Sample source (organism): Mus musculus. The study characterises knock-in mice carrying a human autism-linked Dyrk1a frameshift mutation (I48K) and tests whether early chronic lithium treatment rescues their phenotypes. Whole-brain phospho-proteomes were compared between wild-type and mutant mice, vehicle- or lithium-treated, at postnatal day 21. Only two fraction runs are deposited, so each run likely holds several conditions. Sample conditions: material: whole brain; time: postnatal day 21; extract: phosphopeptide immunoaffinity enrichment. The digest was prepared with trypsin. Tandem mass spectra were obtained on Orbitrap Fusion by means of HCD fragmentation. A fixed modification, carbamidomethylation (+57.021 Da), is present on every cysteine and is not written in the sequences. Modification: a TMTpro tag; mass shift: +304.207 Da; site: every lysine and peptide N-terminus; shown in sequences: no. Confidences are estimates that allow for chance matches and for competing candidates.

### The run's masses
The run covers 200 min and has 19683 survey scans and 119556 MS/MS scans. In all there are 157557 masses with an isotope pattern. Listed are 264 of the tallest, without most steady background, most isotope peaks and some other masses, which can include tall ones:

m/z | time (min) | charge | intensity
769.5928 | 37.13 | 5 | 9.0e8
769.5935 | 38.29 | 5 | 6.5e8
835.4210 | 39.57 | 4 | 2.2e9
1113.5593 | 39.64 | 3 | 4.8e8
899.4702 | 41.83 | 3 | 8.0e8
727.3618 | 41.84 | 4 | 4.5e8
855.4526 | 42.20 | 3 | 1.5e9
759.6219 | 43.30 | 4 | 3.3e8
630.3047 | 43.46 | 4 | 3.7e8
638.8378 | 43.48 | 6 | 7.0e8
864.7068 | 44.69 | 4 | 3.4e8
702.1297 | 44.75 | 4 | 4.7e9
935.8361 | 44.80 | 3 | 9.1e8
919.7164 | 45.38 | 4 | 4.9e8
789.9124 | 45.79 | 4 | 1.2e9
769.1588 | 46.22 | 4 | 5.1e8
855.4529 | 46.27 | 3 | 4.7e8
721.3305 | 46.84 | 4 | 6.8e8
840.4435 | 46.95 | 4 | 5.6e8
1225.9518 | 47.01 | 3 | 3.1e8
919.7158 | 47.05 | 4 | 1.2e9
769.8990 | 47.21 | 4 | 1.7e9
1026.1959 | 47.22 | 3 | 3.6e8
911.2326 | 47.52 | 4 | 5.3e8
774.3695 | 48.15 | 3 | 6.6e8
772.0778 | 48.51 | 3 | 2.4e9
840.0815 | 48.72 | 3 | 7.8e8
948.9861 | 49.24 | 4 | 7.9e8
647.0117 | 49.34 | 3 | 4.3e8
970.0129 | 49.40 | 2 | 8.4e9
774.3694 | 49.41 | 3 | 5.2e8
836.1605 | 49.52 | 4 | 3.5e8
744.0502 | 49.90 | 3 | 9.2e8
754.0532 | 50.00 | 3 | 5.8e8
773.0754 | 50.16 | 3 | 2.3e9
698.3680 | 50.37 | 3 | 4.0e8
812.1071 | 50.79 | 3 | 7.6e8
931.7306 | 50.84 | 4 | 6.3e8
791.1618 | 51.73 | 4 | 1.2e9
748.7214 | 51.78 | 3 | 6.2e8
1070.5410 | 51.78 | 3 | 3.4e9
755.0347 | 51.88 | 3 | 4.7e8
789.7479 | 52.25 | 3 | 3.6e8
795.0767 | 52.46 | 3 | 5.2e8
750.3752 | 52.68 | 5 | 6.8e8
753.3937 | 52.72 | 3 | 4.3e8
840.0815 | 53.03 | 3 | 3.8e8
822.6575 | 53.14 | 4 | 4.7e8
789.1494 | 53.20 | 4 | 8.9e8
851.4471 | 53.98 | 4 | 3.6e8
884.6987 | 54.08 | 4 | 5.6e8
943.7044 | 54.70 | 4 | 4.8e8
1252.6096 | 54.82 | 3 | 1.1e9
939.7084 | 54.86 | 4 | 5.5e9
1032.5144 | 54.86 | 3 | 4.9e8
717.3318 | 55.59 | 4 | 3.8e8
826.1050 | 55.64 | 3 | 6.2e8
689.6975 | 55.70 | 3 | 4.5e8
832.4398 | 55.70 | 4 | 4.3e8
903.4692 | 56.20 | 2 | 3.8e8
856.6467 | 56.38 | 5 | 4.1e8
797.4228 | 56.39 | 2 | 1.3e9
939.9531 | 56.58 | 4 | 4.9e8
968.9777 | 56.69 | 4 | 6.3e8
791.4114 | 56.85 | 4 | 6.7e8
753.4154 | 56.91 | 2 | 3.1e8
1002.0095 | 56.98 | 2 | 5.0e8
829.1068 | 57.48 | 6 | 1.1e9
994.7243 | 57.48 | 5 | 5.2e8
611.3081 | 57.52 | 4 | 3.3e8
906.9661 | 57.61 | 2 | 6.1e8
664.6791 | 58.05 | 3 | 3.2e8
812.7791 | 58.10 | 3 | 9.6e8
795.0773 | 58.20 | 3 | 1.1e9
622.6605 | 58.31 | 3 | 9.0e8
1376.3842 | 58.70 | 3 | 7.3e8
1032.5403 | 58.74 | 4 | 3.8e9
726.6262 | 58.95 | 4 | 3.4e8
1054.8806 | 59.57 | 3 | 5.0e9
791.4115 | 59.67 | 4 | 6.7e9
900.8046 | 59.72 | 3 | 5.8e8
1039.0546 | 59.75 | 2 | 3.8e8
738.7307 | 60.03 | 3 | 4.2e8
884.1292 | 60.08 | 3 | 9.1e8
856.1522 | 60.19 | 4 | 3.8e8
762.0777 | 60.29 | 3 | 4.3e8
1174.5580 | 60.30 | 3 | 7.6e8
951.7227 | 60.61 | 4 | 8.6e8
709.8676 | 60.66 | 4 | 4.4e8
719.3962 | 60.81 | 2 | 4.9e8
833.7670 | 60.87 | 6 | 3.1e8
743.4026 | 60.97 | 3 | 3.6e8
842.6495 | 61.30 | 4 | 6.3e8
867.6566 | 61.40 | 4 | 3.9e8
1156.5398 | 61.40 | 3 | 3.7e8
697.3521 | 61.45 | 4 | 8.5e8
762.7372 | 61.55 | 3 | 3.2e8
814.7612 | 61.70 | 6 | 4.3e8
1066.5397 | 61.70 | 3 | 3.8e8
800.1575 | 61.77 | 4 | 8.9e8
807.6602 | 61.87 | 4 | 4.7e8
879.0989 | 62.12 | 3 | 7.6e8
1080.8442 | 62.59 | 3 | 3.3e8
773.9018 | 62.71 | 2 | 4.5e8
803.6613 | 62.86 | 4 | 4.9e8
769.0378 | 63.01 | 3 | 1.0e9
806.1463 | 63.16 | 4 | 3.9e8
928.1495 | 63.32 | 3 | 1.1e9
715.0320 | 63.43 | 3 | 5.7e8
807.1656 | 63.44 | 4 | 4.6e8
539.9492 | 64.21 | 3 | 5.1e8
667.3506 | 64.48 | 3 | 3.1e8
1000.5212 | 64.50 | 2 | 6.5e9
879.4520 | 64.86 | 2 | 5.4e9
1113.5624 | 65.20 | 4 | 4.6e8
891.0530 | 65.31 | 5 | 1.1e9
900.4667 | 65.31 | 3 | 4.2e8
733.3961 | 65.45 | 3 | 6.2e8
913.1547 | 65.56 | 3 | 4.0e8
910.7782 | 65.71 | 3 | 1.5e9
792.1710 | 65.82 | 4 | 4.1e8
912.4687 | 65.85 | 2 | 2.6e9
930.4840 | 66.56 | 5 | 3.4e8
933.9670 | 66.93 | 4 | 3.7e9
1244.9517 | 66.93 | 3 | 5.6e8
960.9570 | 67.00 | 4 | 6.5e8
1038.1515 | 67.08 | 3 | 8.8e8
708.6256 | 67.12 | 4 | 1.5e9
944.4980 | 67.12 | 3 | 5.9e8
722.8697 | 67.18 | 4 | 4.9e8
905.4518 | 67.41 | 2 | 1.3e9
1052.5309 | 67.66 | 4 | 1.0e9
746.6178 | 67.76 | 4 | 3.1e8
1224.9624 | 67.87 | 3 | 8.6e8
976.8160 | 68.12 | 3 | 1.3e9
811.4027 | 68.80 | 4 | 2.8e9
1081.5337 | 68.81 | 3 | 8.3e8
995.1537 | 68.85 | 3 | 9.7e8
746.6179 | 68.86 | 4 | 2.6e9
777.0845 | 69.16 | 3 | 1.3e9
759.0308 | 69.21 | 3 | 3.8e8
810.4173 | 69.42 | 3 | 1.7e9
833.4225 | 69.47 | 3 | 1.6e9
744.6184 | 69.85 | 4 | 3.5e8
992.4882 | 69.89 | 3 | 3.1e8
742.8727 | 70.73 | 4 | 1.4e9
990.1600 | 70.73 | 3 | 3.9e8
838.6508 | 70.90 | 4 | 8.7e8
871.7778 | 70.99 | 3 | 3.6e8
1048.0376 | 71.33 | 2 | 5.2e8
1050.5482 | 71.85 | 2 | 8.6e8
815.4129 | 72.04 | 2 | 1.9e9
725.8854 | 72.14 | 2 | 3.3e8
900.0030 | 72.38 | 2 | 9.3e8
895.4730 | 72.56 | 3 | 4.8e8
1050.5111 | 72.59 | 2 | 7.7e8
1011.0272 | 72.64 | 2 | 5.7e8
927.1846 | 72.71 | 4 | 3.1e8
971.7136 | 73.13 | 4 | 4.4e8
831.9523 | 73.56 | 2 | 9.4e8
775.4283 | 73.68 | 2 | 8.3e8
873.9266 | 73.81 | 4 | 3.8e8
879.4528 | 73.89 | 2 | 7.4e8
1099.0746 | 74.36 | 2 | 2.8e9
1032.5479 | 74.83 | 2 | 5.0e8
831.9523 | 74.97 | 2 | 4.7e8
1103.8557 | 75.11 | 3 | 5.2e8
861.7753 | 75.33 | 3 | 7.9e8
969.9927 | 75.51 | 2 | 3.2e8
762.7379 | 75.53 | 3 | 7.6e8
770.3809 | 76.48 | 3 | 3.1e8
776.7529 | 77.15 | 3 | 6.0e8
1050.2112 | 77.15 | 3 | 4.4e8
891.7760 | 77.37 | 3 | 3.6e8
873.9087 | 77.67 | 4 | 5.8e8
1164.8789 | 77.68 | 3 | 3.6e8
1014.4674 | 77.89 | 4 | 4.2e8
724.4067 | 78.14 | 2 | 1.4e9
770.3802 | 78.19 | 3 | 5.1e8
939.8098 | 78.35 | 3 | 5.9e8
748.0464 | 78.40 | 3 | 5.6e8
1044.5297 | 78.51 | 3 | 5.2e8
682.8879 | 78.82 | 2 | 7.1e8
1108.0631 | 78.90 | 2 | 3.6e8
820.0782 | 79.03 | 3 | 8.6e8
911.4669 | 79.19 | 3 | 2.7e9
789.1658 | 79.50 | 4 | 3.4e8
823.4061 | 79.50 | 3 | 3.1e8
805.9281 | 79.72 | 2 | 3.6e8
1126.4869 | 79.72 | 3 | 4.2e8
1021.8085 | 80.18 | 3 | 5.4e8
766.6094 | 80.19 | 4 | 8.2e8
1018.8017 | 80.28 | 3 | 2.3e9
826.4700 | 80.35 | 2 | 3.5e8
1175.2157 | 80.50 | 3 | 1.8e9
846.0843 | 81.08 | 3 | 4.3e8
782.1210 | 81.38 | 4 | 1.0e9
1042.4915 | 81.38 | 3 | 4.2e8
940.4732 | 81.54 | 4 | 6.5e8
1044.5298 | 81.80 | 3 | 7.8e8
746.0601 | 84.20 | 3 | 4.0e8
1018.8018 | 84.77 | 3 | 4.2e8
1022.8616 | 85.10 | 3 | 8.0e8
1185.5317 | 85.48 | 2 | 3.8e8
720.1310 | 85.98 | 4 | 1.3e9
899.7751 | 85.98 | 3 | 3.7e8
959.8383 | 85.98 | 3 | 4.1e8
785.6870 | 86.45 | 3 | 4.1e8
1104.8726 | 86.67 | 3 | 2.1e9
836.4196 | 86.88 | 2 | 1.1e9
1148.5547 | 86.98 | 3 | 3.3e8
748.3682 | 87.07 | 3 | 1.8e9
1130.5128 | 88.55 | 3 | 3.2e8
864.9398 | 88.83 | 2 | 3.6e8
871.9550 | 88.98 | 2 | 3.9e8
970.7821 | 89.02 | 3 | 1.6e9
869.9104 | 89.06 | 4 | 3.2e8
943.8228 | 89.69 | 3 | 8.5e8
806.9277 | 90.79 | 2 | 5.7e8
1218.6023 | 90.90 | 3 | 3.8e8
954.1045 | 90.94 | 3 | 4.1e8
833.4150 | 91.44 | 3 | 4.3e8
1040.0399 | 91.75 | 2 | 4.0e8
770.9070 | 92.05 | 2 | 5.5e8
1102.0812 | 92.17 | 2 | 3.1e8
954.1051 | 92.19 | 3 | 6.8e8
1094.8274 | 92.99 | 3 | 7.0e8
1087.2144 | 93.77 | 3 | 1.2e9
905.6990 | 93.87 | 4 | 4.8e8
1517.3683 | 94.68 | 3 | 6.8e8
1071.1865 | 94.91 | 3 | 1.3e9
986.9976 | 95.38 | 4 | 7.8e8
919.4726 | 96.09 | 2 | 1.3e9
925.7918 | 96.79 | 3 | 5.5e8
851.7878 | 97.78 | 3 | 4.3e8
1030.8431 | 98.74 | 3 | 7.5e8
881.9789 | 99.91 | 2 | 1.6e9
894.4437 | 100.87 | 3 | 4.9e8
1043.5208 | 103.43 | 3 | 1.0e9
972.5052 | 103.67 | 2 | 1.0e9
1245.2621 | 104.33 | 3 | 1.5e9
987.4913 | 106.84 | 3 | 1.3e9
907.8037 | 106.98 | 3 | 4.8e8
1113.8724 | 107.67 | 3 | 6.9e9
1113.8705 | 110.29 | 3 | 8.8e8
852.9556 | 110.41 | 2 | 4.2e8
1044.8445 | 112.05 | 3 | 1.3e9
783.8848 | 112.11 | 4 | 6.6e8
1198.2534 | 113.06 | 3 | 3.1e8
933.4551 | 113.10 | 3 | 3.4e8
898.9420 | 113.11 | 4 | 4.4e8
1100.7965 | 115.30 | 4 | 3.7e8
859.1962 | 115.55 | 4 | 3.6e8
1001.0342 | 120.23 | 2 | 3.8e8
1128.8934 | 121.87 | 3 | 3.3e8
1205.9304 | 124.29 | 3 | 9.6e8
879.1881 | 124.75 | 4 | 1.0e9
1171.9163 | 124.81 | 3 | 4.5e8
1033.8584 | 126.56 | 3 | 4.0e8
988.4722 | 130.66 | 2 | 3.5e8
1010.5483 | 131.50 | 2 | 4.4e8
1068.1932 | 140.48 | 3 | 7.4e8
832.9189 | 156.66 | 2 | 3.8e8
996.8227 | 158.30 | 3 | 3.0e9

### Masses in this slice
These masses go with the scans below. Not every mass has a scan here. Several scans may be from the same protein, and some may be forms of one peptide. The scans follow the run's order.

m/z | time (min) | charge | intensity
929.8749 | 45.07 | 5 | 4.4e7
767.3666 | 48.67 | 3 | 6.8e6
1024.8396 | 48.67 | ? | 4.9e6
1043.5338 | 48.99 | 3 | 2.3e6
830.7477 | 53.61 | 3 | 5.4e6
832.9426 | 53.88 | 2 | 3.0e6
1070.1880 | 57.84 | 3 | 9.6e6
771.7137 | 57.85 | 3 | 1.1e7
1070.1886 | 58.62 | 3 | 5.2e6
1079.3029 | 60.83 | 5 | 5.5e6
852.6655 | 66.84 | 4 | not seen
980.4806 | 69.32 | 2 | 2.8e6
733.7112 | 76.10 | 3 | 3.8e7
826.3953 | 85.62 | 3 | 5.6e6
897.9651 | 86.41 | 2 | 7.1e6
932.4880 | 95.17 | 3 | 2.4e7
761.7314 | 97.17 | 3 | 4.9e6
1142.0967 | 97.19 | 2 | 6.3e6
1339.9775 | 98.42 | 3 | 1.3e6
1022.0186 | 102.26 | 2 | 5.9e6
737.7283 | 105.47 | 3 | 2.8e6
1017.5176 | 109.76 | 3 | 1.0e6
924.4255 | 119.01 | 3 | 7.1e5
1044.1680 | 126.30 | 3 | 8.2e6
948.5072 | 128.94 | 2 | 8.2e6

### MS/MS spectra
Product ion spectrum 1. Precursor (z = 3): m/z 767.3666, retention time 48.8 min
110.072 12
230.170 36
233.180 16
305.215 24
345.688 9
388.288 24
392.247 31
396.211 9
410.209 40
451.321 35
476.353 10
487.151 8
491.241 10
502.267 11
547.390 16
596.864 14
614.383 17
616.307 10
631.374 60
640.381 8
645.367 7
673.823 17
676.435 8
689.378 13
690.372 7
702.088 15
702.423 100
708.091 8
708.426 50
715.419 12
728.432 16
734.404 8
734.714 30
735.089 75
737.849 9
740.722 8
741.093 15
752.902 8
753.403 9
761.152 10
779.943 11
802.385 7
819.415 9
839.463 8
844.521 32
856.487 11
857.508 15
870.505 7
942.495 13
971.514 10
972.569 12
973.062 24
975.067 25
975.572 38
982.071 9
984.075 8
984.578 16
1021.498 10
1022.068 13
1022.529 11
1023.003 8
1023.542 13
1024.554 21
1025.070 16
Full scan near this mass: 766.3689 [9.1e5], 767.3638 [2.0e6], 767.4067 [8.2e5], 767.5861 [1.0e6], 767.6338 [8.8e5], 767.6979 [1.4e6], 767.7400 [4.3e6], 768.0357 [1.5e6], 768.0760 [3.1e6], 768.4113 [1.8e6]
Putative peptide: RCS(ph)EPSIDDQNYK, firm
Protein: Rho GTPase-activating protein 20 (Arhgap20, Q6IFT4)
Peak assignments:
b4-H3PO4²⁺ 410.209
y1 451.321
precursor-H3PO4³⁺ 734.714
intact tag 305.215
b9-H3PO4²⁺ 673.823
y2 614.383
y3 728.432
y4 856.487
y5 971.514
b8-H3PO4²⁺ 616.307
b4-H3PO4 819.415
b3-H3PO4²⁺ 345.688
b10-H3PO4²⁺ 737.849
y4-NH3 839.463
b3-H3PO4 690.372

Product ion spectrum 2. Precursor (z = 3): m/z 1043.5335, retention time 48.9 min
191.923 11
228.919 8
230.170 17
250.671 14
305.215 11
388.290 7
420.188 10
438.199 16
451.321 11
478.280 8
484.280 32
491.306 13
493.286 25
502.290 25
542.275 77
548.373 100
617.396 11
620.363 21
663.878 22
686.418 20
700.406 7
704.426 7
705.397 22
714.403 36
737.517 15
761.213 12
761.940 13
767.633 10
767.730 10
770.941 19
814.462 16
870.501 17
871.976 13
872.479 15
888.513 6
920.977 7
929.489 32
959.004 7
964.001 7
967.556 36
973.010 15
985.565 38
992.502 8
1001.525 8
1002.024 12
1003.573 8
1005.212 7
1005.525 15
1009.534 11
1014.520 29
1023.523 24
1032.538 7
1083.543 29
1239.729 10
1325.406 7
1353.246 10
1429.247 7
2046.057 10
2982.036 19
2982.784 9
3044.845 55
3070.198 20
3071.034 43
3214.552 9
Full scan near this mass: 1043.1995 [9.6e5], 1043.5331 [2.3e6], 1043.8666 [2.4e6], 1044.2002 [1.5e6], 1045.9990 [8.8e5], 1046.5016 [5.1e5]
Putative peptide: KSASQESTLSDDSTPPSSS(ph)PK, good; alternatively KSASQESTLSDDSTPPSS(ph)SPK, speculative
The doubt is over which residue is modified.
Protein: Sterile alpha motif domain-containing protein 14 (Samd14, Q8K070)
Peak assignments, assuming the first:
y2 548.373
y7²⁺ 542.275
y7-H3PO4 985.565
b8²⁺ 714.403
b12²⁺ 929.489
b14-H2O²⁺ 1014.520
y7 1083.543
y7-H3PO4²⁺ 493.286
b14²⁺ 1023.523
b8-H2O²⁺ 705.397
b7²⁺ 663.878
b6²⁺ 620.363
b9²⁺ 770.941
b10²⁺ 814.462
b11²⁺+i 872.479
b1 737.517
b13²⁺ 973.010
b9-H2O²⁺ 761.940
b11²⁺ 871.976
intact tag 305.215
y1 451.321
y3-H3PO4 617.396
b6 1239.729
b14 2046.057
b13-H2O²⁺ 964.001
b12-NH3²⁺ 920.977
y4-H3PO4 704.426
y6-H3PO4 888.513

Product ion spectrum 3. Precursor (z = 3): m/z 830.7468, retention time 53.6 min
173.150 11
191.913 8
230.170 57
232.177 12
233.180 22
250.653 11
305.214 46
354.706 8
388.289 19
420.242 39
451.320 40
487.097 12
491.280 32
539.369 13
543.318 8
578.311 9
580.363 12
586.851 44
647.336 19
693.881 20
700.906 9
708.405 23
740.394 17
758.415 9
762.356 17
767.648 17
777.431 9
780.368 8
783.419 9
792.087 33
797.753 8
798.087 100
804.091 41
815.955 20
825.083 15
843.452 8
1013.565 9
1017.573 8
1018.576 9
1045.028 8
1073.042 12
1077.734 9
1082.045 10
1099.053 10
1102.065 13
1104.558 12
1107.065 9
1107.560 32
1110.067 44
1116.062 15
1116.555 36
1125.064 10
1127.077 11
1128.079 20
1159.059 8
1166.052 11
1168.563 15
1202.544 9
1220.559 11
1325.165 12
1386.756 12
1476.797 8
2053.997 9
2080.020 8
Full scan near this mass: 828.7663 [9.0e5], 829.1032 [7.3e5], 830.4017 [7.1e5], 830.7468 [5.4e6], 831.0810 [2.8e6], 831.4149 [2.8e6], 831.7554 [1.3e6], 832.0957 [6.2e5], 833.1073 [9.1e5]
Putative peptide: DASS(ph)DTELDKCEK, good; alternatively DASSDT(ph)ELDKCEK, speculative
The doubt is over which residue is modified.
Protein: Zinc finger protein ZFPM2 (Zfpm2, Q8CCH7)
Peak assignments, assuming the first:
precursor-H3PO4³⁺ 798.087
intact tag 305.214
y4²⁺ 586.851
y1 451.320
b1 420.242
b2 491.280
y8²⁺ 815.955
b4-H3PO4 647.336
b5-H3PO4 762.356
y3 740.394
y2 580.363
b9-H3PO4 1220.559
y6²⁺ 700.906
b3 578.311

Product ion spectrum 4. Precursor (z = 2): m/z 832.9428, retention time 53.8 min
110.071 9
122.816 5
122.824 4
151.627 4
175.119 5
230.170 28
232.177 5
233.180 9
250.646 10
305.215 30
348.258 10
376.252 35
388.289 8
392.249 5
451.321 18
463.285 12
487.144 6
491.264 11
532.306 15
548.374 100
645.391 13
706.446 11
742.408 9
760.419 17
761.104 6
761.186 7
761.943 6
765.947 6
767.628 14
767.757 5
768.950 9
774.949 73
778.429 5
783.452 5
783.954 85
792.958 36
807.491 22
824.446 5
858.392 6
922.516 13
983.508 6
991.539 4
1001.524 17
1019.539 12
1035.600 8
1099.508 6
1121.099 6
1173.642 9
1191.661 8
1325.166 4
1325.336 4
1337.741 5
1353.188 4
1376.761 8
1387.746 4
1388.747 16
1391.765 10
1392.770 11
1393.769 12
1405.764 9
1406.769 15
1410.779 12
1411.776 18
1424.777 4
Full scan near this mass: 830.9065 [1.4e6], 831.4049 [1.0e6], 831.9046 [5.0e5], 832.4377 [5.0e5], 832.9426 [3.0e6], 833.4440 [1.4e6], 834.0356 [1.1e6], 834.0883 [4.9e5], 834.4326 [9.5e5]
Putative peptide: ASS(ph)IDTGTPK, firm
Protein: APC membrane recruitment protein 3 (Amer3, Q6NS69)
Peak assignments:
y2 548.374
precursor-H3PO4²⁺ 783.954
b1 376.252
intact tag 305.215
y5 807.491
y1 451.321
b5-H3PO4 760.419
b3-H3PO4 532.306
y6 922.516
b4-H3PO4 645.391
b2 463.285
b8-H3PO4 1019.539
y4 706.446
a1 348.258
y7 1035.600
y9-H3PO4 1191.661
b5 858.392
b8-H2O 1099.508

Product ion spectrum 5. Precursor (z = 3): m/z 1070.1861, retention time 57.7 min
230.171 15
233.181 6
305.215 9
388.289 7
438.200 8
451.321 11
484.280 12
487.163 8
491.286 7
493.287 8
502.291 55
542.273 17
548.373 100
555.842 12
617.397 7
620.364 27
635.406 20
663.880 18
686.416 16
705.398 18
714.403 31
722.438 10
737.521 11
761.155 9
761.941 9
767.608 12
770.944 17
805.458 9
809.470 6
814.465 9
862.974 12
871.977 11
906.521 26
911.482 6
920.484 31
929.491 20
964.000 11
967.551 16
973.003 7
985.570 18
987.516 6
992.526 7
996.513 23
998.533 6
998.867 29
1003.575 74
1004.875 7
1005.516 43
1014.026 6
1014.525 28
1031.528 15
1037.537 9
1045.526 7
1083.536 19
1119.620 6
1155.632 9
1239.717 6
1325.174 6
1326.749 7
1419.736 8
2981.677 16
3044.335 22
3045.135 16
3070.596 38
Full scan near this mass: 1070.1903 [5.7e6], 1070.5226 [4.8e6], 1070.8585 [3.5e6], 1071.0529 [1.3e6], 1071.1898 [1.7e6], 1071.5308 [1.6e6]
Putative peptide: KSASQESTLSDDS(ph)T(ph)PPSSSPK, tentative; alternatively KSASQESTLS(ph)DDST(ph)PPSSSPK, speculative; alternatively KSASQEST(ph)LSDDST(ph)PPSSSPK, speculative
The doubt is over which residue is modified.
Protein: Sterile alpha motif domain-containing protein 14 (Samd14, Q8K070)
Peak assignments, assuming the first:
y2 548.373
y7 1003.575
y7²⁺ 502.291
b12-H2O²⁺ 920.484
b8²⁺ 714.403
b6²⁺ 620.364
y6 906.521
b12²⁺ 929.491
y3 635.406
y7-H2O 985.570
b7²⁺ 663.880
b9²⁺ 770.944
b11-H2O²⁺ 862.974
b5²⁺ 555.842
b1 737.521
b11²⁺ 871.977
b13-H3PO4²⁺ 964.000
y1 451.321
y4 722.438
b9-H2O²⁺ 761.941
precursor-H3PO4³⁺ 1037.537
b10-H2O²⁺ 805.458
intact tag 305.215
b10²⁺ 814.465
y7-H2O²⁺ 493.287
y3-H2O 617.397
b7 1326.749
y5 809.470
b6 1239.717

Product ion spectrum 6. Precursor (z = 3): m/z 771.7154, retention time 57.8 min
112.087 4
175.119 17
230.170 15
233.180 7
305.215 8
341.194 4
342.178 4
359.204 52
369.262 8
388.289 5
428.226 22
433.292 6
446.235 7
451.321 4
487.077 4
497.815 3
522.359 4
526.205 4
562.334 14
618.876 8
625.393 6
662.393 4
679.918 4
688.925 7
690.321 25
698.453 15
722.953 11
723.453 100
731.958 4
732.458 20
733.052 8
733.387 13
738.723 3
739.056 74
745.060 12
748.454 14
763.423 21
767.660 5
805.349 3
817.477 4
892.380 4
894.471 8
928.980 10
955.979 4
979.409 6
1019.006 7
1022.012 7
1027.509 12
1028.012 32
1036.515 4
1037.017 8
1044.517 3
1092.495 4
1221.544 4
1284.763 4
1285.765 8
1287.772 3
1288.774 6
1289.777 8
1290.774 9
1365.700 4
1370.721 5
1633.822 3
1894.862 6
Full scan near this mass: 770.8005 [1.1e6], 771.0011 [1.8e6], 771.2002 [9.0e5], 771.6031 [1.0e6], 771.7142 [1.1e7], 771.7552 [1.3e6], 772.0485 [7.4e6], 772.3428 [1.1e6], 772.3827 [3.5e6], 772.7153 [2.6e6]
Putative peptide: KQEELSSDFDS(ph)PSR, firm
Protein: Rho GTPase-activating protein 20 (Arhgap20, Q6IFT4)
Peak assignments:
precursor-H3PO4³⁺ 739.056
y3 359.204
y6-H3PO4 690.321
y4-H3PO4 428.226
b8²⁺ 763.423
y1 175.119
b4²⁺ 562.334
b11-H3PO4²⁺ 928.980
b5²⁺ 618.876
intact tag 305.215
b10²⁺ 894.471
b1²⁺ 369.262
b2²⁺ 433.292
y9-H3PO4 979.409
y4 526.205
y3-NH3 342.178
Imm-R-NH3 112.087
y11-H3PO4 1221.544
b6²⁺ 662.393
y8-H3PO4 892.380
y10-H3PO4 1092.495
y3-H2O 341.194
b3²⁺ 497.815
y7-H3PO4 805.349

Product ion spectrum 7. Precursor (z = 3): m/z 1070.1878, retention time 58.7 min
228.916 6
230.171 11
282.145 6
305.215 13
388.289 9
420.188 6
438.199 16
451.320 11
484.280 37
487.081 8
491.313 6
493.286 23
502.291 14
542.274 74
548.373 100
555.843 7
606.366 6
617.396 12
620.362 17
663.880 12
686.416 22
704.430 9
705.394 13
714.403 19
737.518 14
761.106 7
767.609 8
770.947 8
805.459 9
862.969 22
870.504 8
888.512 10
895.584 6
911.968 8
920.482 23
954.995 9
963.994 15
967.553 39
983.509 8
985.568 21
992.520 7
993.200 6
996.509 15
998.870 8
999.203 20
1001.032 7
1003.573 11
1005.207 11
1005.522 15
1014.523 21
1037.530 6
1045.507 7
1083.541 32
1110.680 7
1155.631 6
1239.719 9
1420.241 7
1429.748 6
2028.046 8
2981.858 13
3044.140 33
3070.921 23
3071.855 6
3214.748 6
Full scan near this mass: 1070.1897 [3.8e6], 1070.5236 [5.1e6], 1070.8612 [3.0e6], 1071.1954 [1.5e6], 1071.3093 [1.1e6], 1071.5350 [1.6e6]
Against scan 2, this peptide measures about 79.96 Da heavier. Recurring here: that scan's b6²⁺, b7²⁺, b8²⁺, b9²⁺, y1, y2, y7 and y7²⁺.
Putative peptide: KSASQESTLS(ph)DDSTPPSSS(ph)PK, good; alternatively KSASQESTLS(ph)DDSTPPSS(ph)SPK, speculative
The doubt is over which residue is modified.
Protein: Sterile alpha motif domain-containing protein 14 (Samd14, Q8K070)
Peak assignments, assuming the first:
y2 548.373
y7²⁺ 542.274
y7 1083.541
y7-H3PO4²⁺ 493.286
b12-H3PO4²⁺ 920.482
b11-H3PO4²⁺ 862.969
b14-H3PO4²⁺ 1014.523
y7-H3PO4 985.568
b8²⁺ 714.403
b6²⁺ 620.362
b13-H3PO4²⁺ 963.994
b1 737.518
intact tag 305.215
b8-H2O²⁺ 705.394
b7²⁺ 663.880
y3-H3PO4 617.396
y1 451.320
y6-H3PO4 888.512
b6 1239.719
b10-H3PO4²⁺ 805.459
y4-H3PO4 704.430
b9²⁺ 770.947
b14-H3PO4 2028.046
b5²⁺ 555.843
b5 1110.680
b3 895.584
internal-PPS 282.145
precursor-H3PO4³⁺ 1037.530

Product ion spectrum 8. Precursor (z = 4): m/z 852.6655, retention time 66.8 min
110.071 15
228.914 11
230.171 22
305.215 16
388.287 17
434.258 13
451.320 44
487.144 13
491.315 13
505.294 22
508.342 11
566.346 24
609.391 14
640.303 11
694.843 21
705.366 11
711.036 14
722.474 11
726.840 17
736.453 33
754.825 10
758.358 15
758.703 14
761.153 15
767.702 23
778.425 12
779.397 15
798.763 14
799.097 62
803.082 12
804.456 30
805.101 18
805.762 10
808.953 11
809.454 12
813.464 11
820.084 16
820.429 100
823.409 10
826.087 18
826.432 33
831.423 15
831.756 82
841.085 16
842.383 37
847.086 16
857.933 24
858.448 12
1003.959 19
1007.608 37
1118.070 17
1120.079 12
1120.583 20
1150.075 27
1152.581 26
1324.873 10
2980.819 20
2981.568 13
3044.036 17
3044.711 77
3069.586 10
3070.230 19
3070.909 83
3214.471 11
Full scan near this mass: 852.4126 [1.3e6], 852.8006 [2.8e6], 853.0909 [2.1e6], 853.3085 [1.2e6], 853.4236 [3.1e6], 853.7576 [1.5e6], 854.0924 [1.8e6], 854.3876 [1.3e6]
Putative peptide: AEPHSEDDSRDAS(ph)PPEPASPTIGLDK with an M+1 precursor, tentative; alternatively AEPHSEDDS(ph)RDASPPEPASPTIGLDK with an M+1 precursor, tentative
The doubt is over which residue is modified.
Protein: Sterile alpha motif domain-containing protein 14 (Samd14, Q8K070)
Peak assignments, assuming the first:
y1 451.320
b13-H3PO4²⁺ 842.383
y4 736.453
b5 826.432
y13-H2O²⁺ 804.456
y2 566.346
b2 505.294
y19-H3PO4²⁺+i 1120.583
b16-H3PO4²⁺ 1003.959
intact tag 305.215
Imm-H 110.071
y19-H3PO4²⁺ 1120.079
y13²⁺ 813.464

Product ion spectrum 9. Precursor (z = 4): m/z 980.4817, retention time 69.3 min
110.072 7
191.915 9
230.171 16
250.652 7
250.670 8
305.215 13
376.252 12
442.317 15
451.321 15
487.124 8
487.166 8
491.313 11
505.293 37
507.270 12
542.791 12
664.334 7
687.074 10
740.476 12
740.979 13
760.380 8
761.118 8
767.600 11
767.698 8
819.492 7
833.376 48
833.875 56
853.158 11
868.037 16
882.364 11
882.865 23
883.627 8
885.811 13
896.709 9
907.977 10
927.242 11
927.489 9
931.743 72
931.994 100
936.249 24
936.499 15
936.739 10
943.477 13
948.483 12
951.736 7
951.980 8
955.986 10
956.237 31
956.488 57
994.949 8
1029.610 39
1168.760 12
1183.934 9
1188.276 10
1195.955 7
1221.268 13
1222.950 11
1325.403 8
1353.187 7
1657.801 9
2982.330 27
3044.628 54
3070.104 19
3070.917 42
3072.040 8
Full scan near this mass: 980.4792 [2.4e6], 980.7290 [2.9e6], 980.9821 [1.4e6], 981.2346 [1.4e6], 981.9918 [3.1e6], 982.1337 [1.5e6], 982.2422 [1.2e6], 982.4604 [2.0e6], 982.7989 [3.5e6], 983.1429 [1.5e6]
Putative peptide: AEPHS(ph)EDDSRDAS(ph)PPEPASPTIGLDKK, tentative; alternatively AEPHSEDDS(ph)RDAS(ph)PPEPASPTIGLDKK, speculative; alternatively AEPHS(ph)EDDS(ph)RDASPPEPASPTIGLDKK, speculative
The doubt is over which residue is modified.
Protein: Sterile alpha motif domain-containing protein 14 (Samd14, Q8K070)
Peak assignments, assuming the first:
precursor-H3PO4⁴⁺+2i 956.488
y14²⁺ 1029.610
b2 505.293
precursor-H3PO4⁴⁺+i 956.237
y11²⁺ 868.037
y2²⁺ 442.317
y1 451.321
y8²⁺+i 740.979
intact tag 305.215
y5 1168.760
b1 376.252
y8²⁺ 740.476
y3-NH3²⁺ 491.313
b13-H3PO4²⁺ 882.364
precursor-H3PO4⁴⁺ 955.986
b23³⁺ 936.739
y2 883.627
Imm-H 110.072

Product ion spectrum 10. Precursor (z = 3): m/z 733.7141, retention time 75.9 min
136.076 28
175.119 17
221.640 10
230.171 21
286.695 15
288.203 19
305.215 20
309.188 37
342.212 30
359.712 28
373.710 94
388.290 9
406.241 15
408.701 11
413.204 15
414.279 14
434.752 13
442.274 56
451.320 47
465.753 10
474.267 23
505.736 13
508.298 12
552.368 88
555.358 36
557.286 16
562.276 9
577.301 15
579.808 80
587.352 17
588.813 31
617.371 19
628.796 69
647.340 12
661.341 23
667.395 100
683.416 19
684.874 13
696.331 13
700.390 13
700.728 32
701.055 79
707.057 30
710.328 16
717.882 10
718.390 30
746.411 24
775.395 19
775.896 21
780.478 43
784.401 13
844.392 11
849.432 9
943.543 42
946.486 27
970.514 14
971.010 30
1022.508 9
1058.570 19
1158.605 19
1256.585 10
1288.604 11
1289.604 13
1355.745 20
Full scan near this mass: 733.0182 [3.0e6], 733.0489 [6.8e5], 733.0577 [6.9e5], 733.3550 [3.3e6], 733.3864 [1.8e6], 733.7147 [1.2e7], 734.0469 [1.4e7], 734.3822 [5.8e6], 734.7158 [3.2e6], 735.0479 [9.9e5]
Putative peptide: RSS(ph)EPSIDYLDTK, fair; alternatively RS(ph)SEPSIDYLDTK, speculative
The doubt is over which residue is modified.
Protein: Rho GTPase-activating protein 20 (Arhgap20, Q6IFT4)
Peak assignments, assuming the first:
y3 667.395
b4-H3PO4²⁺ 373.710
y2 552.368
b8-H3PO4²⁺ 579.808
precursor-H3PO4³⁺ 701.055
b8²⁺ 628.796
y1 451.320
y4 780.478
y5 943.543
b3-H3PO4²⁺ 309.188
Imm-Y 136.076
b4-H3PO4 746.411
b9-H3PO4²⁺ 661.341
b11-H3PO4²⁺+i 775.896
intact tag 305.215
y9 1355.745
b11-H3PO4²⁺ 775.395
b8-H3PO4 1158.605
b3-H3PO4 617.371
y6 1058.570
b9²⁺ 710.328
internal-PSID 413.204
b6-H2O²⁺ 505.736
b4 844.392
b10-H3PO4²⁺ 717.882
b6-H3PO4²⁺ 465.753
b8 1256.585
b7-H2O²⁺ 562.276

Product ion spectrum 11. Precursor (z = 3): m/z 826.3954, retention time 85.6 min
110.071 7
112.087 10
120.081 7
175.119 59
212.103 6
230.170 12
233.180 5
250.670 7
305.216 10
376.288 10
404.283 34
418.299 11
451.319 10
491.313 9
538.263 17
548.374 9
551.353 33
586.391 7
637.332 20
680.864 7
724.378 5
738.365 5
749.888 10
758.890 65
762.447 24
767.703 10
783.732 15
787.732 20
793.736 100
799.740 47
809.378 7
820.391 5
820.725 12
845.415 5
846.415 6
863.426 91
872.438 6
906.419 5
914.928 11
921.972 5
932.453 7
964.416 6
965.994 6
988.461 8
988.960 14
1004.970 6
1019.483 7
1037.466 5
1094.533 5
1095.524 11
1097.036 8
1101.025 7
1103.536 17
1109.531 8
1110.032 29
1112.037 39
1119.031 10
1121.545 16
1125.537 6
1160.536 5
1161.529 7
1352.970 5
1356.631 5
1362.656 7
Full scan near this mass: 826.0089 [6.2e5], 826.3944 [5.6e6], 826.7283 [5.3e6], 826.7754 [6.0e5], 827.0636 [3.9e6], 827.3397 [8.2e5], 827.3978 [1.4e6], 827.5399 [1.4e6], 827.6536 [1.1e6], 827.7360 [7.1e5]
Putative peptide: VFPNPESERSS(ph)PEVSFER, firm
Protein: Zinc finger protein ZFPM2 (Zfpm2, Q8CCH7)
Peak assignments:
precursor-H3PO4³⁺ 793.736
y7 863.426
b11-H3PO4²⁺ 758.890
y1 175.119
b1 404.283
b2 551.353
b4 762.447
y5 637.332
y4 538.263
y17-H3PO4²⁺+i 988.960
precursor-NH3³⁺ 820.725
y16-H3PO4²⁺ 914.928
Imm-R-NH3 112.087
intact tag 305.216
a1 376.288
y17-H3PO4²⁺ 988.461
Imm-F 120.081
y14-H3PO4²⁺ 809.378
y8-H3PO4 932.453
b9²⁺ 680.864
y9-H3PO4 1019.483
b15-H2O²⁺ 1004.970
internal-PN 212.103
y7-H2O+i 846.415
b10²⁺ 724.378
y7-H2O 845.415
precursor-H2O³⁺ 820.391

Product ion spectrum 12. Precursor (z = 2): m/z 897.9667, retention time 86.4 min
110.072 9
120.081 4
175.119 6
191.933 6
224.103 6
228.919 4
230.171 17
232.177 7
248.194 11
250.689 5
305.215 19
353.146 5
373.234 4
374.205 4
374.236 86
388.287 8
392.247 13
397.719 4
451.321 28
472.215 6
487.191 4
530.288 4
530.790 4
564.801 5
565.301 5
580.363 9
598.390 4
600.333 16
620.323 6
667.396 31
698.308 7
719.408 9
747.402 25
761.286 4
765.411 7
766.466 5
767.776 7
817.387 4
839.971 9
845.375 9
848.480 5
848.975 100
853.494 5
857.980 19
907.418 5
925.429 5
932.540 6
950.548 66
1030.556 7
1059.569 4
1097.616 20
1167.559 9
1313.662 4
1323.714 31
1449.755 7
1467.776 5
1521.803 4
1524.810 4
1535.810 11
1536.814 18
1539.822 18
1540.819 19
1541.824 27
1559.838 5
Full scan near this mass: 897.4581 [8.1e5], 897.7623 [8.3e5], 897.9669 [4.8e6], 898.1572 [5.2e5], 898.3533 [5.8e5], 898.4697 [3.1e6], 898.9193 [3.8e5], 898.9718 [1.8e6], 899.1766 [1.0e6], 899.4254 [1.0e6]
Putative peptide: S(ph)PEFPSVSEK, firm
Protein: Zinc finger protein ZFPM2 (Zfpm2, Q8CCH7)
Peak assignments:
precursor-H3PO4²⁺ 848.975
y6 950.548
y3 667.396
y9 1323.714
y1 451.321
b4-H3PO4 747.402
y7 1097.616
intact tag 305.215
b3-H3PO4 600.333
y2 580.363
b4 845.375
b3 698.308
b7-H3PO4 1030.556
b1 472.215
y6-H2O 932.540
y4 766.466
y5 853.494
a4 817.387
Imm-F 120.081

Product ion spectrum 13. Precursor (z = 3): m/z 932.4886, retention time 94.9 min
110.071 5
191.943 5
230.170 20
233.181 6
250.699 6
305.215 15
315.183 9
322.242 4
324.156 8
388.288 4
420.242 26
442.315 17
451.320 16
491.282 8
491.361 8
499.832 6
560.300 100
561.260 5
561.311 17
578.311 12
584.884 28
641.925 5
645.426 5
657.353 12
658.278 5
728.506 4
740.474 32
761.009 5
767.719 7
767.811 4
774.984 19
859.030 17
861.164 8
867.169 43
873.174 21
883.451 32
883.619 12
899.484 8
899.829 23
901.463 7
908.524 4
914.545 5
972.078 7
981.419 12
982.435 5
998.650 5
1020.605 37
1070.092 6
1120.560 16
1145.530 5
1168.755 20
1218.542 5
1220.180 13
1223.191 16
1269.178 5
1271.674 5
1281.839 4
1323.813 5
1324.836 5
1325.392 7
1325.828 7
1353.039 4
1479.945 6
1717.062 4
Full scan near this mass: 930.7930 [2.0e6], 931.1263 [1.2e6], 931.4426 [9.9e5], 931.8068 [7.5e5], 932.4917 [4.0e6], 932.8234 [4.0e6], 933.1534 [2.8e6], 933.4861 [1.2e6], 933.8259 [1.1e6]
Putative peptide: DAS(ph)PPEPAS(ph)PTIGLDKK, firm
Protein: Sterile alpha motif domain-containing protein 14 (Samd14, Q8K070)
Peak assignments:
b3-H3PO4 560.300
y14-H3PO4²⁺ 1020.605
y8²⁺ 740.474
b6-H3PO4 883.451
y5²⁺ 584.884
b1 420.242
precursor-H3PO4³⁺ 899.829
y5 1168.755
y9-H3PO4²⁺ 774.984
y11-H3PO4²⁺ 859.030
y2²⁺ 442.315
y1 451.320
intact tag 305.215
y2 883.619
b4-H3PO4 657.353
b6 981.419
b2 491.282
internal-PPE 324.156
y13-H3PO4²⁺ 972.078
y8 1479.945
y3²⁺ 499.832
y3 998.650
b3 658.278
b9-H3PO4 1218.542
y11-H3PO4 1717.062
y6 1281.839

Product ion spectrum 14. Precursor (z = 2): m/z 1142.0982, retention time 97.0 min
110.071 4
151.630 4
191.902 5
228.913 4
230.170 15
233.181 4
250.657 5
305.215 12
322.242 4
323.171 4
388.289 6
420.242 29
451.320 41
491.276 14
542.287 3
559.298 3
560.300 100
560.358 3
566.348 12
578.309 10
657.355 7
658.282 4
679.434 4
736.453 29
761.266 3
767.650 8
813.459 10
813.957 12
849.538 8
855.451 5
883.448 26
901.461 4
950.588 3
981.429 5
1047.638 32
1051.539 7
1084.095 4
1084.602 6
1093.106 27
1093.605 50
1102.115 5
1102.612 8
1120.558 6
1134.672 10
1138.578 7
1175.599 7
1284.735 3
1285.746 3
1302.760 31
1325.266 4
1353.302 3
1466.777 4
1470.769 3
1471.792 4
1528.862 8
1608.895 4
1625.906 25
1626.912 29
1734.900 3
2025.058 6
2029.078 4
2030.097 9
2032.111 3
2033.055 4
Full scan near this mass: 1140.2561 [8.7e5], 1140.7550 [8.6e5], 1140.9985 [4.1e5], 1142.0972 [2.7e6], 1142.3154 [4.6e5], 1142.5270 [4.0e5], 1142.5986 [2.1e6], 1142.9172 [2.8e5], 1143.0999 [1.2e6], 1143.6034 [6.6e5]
Against scan 13, this peptide measures about 512.26 Da lighter. The peaks in common include scan 13's b1, b2, b3, b6 and y1.
Putative peptide: DAS(ph)PPEPASPTIGLDK, firm
Protein: Sterile alpha motif domain-containing protein 14 (Samd14, Q8K070)
Peak assignments:
b3-H3PO4 560.300
precursor-H3PO4²⁺+i 1093.605
y1 451.320
y7 1047.638
y10 1302.760
y13+i 1626.912
b1 420.242
y4 736.453
precursor-H3PO4²⁺ 1093.106
b6-H3PO4 883.448
y13 1625.906
b2 491.276
intact tag 305.215
y13²⁺+i 813.957
y2 566.348
y13²⁺ 813.459
y8 1134.672
y12 1528.862
y5 849.538
b9-H3PO4 1138.578
b8-H3PO4 1051.539
b4-H3PO4 657.355
b6 981.429
y3 679.434
y13-NH3 1608.895
b3 658.282
y6 950.588
y10-NH3 1285.746
b15-H3PO4 1734.900

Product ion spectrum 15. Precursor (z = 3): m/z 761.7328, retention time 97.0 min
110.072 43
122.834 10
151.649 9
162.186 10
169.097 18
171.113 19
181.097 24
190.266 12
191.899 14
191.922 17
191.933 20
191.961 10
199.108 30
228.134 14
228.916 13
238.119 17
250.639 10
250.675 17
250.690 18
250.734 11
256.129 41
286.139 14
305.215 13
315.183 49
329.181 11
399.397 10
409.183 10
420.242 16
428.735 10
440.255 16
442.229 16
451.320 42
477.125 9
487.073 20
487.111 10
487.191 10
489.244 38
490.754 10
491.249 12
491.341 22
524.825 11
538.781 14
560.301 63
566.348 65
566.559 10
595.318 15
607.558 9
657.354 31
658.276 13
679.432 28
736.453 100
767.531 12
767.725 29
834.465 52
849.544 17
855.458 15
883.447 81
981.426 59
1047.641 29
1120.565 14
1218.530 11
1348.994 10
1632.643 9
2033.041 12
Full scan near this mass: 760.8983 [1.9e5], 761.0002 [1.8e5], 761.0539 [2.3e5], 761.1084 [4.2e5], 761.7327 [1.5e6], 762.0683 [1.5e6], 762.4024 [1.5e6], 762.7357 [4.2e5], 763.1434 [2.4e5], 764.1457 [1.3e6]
Same neutral mass as scan 14, in a different charge state and at about the same time. The peaks in common include scan 14's b3, b6, y1, y2, y3, y4, y5 and y7.
Putative peptide: DAS(ph)PPEPASPTIGLDK, firm
Protein: Sterile alpha motif domain-containing protein 14 (Samd14, Q8K070)
Peak assignments:
y4 736.453
b6-H3PO4 883.447
y2 566.348
b3-H3PO4 560.301
b6 981.426
y1 451.320
internal-PAS 256.129
b4-H3PO4 657.354
y7 1047.641
y3 679.432
internal-PAS-H2O 238.119
y5 849.544
b1 420.242
internal-SPT 286.139
b3 658.276
intact tag 305.215
b9-H2O 1218.530

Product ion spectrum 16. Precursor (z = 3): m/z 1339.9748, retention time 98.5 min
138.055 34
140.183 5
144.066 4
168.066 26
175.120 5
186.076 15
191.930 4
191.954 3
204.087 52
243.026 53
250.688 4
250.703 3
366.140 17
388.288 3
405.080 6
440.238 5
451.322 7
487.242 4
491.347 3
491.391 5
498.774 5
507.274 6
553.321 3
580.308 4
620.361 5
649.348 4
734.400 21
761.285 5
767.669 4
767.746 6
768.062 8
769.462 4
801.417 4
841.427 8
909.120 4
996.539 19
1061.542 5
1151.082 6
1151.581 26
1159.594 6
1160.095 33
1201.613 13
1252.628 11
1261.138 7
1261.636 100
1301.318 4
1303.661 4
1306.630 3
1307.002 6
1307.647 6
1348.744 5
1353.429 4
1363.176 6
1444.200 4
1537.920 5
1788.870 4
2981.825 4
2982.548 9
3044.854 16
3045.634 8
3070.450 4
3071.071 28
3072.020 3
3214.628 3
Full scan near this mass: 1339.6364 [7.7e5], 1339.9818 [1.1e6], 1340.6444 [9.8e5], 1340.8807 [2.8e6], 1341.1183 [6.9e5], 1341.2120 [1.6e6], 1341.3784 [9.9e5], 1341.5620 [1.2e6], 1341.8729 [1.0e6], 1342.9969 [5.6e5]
Putative peptide: SEQPESVSTSDEGYYDSFS(ph)PGLEEEKK with an M+1 precursor, speculative; alternatively SEQPESVS(ph)TSDEGYYDSFSPGLEEEKK with an M+1 precursor, speculative; alternatively SEQPESVSTS(ph)DEGYYDSFSPGLEEEKK with an M+1 precursor, speculative; alternatively SEQPESVSTSDEGYYDS(ph)FSPGLEEEKK with an M+1 precursor, speculative
The doubt is over which residue is modified.
Protein: APC membrane recruitment protein 3 (Amer3, Q6NS69), if the peptide is right
Peak assignments, assuming the first:
y1 451.322
precursor-H3PO4³⁺ 1307.002
b7 1061.542
y8 1537.920
b3 649.348
y8²⁺ 769.462

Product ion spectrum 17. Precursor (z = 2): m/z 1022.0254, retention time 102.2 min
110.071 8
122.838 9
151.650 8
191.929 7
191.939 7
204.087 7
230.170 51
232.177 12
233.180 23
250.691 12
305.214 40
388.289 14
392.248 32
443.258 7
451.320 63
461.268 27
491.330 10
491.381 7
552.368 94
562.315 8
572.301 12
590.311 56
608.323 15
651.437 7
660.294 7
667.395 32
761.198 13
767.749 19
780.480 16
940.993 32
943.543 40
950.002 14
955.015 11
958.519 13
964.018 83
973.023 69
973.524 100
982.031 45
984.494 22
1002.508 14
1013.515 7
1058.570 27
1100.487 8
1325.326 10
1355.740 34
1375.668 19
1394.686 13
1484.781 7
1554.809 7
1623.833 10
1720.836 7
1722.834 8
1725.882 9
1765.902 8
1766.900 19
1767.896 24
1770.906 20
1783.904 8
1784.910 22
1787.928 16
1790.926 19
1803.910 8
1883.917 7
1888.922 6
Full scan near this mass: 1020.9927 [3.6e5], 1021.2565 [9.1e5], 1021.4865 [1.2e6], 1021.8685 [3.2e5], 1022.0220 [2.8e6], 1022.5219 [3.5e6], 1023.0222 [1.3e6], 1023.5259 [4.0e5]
Putative peptide: SS(ph)EPSIDYLDTK, good
Protein: Rho GTPase-activating protein 20 (Arhgap20, Q6IFT4)
Peak assignments:
precursor-H3PO4²⁺+i 973.524
y2 552.368
precursor-H3PO4²⁺ 973.023
y1 451.320
b3-H3PO4 590.311
y5 943.543
intact tag 305.214
y9 1355.740
b1 392.248
y3 667.395
b2-H3PO4 461.268
y6 1058.570
y4 780.480
b7-H3PO4 1002.508
b7 1100.487
y10 1484.781
a3 660.294

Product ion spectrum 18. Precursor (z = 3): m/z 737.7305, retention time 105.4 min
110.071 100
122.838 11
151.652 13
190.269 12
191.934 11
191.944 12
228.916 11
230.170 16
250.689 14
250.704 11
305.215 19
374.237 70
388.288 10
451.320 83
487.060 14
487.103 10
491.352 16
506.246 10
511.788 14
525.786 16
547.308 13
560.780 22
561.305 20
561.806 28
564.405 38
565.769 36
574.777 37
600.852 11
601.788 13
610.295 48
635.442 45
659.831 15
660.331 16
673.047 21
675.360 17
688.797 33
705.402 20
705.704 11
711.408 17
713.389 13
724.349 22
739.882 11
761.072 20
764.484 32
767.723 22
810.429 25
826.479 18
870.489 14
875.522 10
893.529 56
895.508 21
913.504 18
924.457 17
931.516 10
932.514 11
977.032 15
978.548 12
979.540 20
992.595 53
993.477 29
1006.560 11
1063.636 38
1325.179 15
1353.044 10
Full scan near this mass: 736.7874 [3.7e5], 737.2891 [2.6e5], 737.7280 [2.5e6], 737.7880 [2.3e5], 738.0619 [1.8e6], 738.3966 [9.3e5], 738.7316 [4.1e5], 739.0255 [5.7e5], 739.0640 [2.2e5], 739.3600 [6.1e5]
Putative peptide: S(ph)PQNLSHAVEEALK, firm
Protein: Symplekin (Sympk, Q80X82)
Peak assignments:
Imm-H 110.071
y1 451.320
y4-NH3²⁺ 374.237
y5 893.529
y6 992.595
b8²⁺ 610.295
y3 635.442
y7 1063.636
y2 564.405
b7²⁺ 574.777
b7-H2O²⁺ 565.769
y4 764.484
b6-H2O 993.477
b8-H3PO4²⁺+i 561.806
b10²⁺ 724.349
b8-H3PO4²⁺ 561.305
intact tag 305.215
b5-H3PO4 826.479
b6-H3PO4 913.504
b10-H3PO4²⁺ 675.360
b5 924.457
b9²⁺+i 660.331
b7-H3PO4²⁺ 525.786
b9²⁺ 659.831
y13²⁺ 870.489
b4-H3PO4 713.389
b8-NH3²⁺ 601.788
y8²⁺ 600.852
b11-H3PO4²⁺ 739.882
y5-H2O 875.522

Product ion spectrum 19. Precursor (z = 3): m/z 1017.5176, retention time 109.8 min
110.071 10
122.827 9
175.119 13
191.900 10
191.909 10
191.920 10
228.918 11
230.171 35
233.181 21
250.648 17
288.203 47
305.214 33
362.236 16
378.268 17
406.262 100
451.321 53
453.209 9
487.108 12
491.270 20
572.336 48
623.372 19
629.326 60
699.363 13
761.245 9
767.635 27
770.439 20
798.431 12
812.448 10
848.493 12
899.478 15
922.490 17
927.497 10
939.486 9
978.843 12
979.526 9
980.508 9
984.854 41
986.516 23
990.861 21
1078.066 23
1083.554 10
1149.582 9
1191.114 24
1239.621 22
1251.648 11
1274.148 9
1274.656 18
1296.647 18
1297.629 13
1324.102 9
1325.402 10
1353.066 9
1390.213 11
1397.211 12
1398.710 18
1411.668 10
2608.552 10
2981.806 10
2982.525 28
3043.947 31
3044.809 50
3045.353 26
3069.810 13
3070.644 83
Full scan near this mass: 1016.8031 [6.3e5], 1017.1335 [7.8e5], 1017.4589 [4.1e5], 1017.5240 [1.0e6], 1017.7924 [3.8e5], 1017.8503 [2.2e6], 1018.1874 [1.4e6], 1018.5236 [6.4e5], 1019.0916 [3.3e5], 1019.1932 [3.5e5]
Putative peptide: TPS(ph)PEPVDKDFYSEFGDK, firm
Protein: Nischarin (Nisch, Q80TM9)
Peak assignments:
b1 406.262
y1 451.321
b3-H3PO4 572.336
precursor-H3PO4³⁺ 984.854
intact tag 305.214
y15²⁺ 1191.114
y13²⁺ 1078.066
y6 986.516
y4 770.439
y3 623.372
y17-H3PO4²⁺+i 1274.656
y8 1296.647
a1 378.268
y10²⁺ 922.490
y5 899.478
b5-H3PO4 798.431
y9 1411.668
y7 1149.582
y17-H3PO4²⁺ 1274.148

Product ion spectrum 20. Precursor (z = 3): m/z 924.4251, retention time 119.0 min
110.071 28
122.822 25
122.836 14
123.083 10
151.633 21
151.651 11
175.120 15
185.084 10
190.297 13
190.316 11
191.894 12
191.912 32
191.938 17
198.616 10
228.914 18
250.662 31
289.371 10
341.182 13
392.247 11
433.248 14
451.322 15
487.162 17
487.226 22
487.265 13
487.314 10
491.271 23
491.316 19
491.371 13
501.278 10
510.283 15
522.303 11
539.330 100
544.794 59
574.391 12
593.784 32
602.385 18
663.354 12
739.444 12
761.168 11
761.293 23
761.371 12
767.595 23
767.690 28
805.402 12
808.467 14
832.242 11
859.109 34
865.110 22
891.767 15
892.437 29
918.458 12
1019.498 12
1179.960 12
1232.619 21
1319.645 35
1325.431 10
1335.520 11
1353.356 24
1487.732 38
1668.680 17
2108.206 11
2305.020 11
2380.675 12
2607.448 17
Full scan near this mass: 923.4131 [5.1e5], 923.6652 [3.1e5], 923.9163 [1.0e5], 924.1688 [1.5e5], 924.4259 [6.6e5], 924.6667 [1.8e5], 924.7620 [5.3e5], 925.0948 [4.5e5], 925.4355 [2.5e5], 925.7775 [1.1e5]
Putative peptide: SPLHS(ph)GPGS(ph)PASGSFCLEPPGLR, firm
Protein: Sterile alpha motif domain-containing protein 14 (Samd14, Q8K070)
Peak assignments:
y5 539.330
y14 1487.732
y12 1319.645
b9-H3PO4²⁺ 593.784
Imm-H 110.071
y11 1232.619
b3 602.385
b8-H3PO4²⁺ 510.283
precursor-H3PO4³⁺ 891.767
y1 175.120
b6-H3PO4²⁺ 433.248
b5-H3PO4 808.467
b4 739.444
a3 574.391
b1 392.247
y5-NH3 522.303

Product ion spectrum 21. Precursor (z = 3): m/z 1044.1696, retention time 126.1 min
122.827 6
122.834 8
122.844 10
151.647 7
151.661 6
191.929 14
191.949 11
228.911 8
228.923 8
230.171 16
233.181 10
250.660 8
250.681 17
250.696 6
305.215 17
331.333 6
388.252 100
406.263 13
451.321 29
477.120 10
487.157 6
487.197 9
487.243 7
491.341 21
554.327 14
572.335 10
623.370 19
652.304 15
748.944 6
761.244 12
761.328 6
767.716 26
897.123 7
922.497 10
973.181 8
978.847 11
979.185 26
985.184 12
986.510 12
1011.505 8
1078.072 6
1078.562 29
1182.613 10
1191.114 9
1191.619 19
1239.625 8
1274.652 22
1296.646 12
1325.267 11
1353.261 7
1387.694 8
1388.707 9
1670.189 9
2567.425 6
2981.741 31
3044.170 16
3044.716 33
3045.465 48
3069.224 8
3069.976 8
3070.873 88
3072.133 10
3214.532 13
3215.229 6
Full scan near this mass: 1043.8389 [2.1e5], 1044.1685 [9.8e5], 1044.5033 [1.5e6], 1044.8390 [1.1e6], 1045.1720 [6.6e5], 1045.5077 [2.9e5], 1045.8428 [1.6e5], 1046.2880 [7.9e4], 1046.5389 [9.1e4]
Compared with scan 19, this peptide measures about 79.96 Da heavier. The peaks in common include scan 19's y1, y3, y6, y8, y10²⁺, y13²⁺ and y15²⁺.
Putative peptide: T(ph)PS(ph)PEPVDKDFYSEFGDK, good
Protein: Nischarin (Nisch, Q80TM9)
Peak assignments:
y1 451.321
y15²⁺+i 1191.619
y3 623.370
intact tag 305.215
b3-H3PO4 652.304
y8 1296.646
y6 986.510
y10²⁺ 922.497
y15²⁺ 1191.114
precursor-H3PO4³⁺ 1011.505
y13²⁺ 1078.072

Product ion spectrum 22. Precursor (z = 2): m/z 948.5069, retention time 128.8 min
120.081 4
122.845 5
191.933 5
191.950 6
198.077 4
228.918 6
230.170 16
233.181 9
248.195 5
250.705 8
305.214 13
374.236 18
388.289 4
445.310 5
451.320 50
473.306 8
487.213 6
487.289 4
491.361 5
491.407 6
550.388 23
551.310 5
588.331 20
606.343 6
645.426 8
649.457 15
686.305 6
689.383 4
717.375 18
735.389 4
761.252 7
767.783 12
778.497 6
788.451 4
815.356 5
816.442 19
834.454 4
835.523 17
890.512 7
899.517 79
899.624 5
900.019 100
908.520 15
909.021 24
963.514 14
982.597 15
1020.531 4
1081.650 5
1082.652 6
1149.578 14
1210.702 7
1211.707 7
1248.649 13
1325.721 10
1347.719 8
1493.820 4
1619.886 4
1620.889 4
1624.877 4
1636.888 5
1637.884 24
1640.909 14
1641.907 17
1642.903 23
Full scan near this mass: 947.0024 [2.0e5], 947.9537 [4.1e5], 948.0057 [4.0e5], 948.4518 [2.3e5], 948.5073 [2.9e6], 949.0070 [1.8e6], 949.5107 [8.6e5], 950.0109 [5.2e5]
Putative peptide: S(ph)VDEVFGEVVK, firm
Protein: UMP-CMP kinase (Cmpk1, Q9DBP5)
Peak assignments:
precursor-H3PO4²⁺+i 900.019
precursor-H3PO4²⁺ 899.517
y1 451.320
y2 550.388
b3-H3PO4 588.331
b5-H3PO4 816.442
b4-H3PO4 717.375
y5 835.523
y3 649.457
y6 982.597
b6-H3PO4 963.514
b8-H3PO4 1149.578
b9-H3PO4 1248.649
intact tag 305.214
y9 1325.721
b10-H3PO4 1347.719
b2-H3PO4 473.306
y8+i 1211.707
y8 1210.702
y4 778.497
b3 686.305
y7+i 1082.652
y7 1081.650
b4 815.356
b7-H3PO4 1020.531
Imm-F 120.081

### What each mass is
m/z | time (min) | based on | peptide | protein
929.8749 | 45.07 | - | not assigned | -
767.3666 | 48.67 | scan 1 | RCS(ph)EPSIDDQNYK | Arhgap20
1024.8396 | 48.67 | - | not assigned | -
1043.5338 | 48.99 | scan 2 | KSASQESTLSDDSTPPSSS(ph)PK (site uncertain) | Samd14
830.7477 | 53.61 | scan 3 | DASS(ph)DTELDKCEK (site uncertain) | Zfpm2
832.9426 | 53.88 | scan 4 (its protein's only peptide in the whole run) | ASS(ph)IDTGTPK | Amer3 (rests on one peptide)
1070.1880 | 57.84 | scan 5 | KSASQESTLSDDS(ph)T(ph)PPSSSPK (site uncertain) | Samd14
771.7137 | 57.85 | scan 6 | KQEELSSDFDS(ph)PSR | Arhgap20
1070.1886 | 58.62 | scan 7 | KSASQESTLS(ph)DDSTPPSSS(ph)PK (site uncertain) | Samd14
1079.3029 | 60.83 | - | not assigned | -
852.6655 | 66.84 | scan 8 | AEPHSEDDSRDAS(ph)PPEPASPTIGLDK with an M+1 precursor (site uncertain) | Samd14
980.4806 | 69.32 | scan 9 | AEPHS(ph)EDDSRDAS(ph)PPEPASPTIGLDKK (site uncertain) | Samd14
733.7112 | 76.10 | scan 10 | RSS(ph)EPSIDYLDTK (site uncertain) | Arhgap20
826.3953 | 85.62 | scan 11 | VFPNPESERSS(ph)PEVSFER | Zfpm2
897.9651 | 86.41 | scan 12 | S(ph)PEFPSVSEK | Zfpm2
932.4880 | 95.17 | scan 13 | DAS(ph)PPEPAS(ph)PTIGLDKK | Samd14
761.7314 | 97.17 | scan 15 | DAS(ph)PPEPASPTIGLDK | Samd14
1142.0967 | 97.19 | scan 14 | DAS(ph)PPEPASPTIGLDK | Samd14
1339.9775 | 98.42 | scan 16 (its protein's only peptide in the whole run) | SEQPESVSTSDEGYYDSFS(ph)PGLEEEKK with an M+1 precursor (only a guess) | Amer3, if the peptide is right (rests on one peptide)
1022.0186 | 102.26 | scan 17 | SS(ph)EPSIDYLDTK | Arhgap20
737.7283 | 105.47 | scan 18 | S(ph)PQNLSHAVEEALK | Sympk
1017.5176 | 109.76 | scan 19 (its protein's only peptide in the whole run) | TPS(ph)PEPVDKDFYSEFGDK | Nisch (rests on one peptide)
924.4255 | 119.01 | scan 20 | SPLHS(ph)GPGS(ph)PASGSFCLEPPGLR | Samd14
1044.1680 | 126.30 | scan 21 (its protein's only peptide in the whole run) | T(ph)PS(ph)PEPVDKDFYSEFGDK | Nisch (rests on one peptide)
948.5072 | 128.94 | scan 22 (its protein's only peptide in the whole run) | S(ph)VDEVFGEVVK | Cmpk1 (rests on one peptide)

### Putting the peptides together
- Scans 1, 6, 10 and 17: 4 peptides of Rho GTPase-activating protein 20 (Arhgap20, Q6IFT4). These scans cover residues 702-714, 845-857 and 985-998 of its 1182 residues.
- Scans 2, 5, 7, 8, 9, 13, 14, 15 and 20: 6 peptides of Sterile alpha motif domain-containing protein 14 (Samd14, Q8K070). These scans cover residues 84-106, 161-187 and 270-290 of its 417 residues.
- Scans 3, 11 and 12: 3 peptides of Zinc finger protein ZFPM2 (Zfpm2, Q8CCH7). These scans cover residues 431-443, 581-590 and 894-911 of its 1151 residues.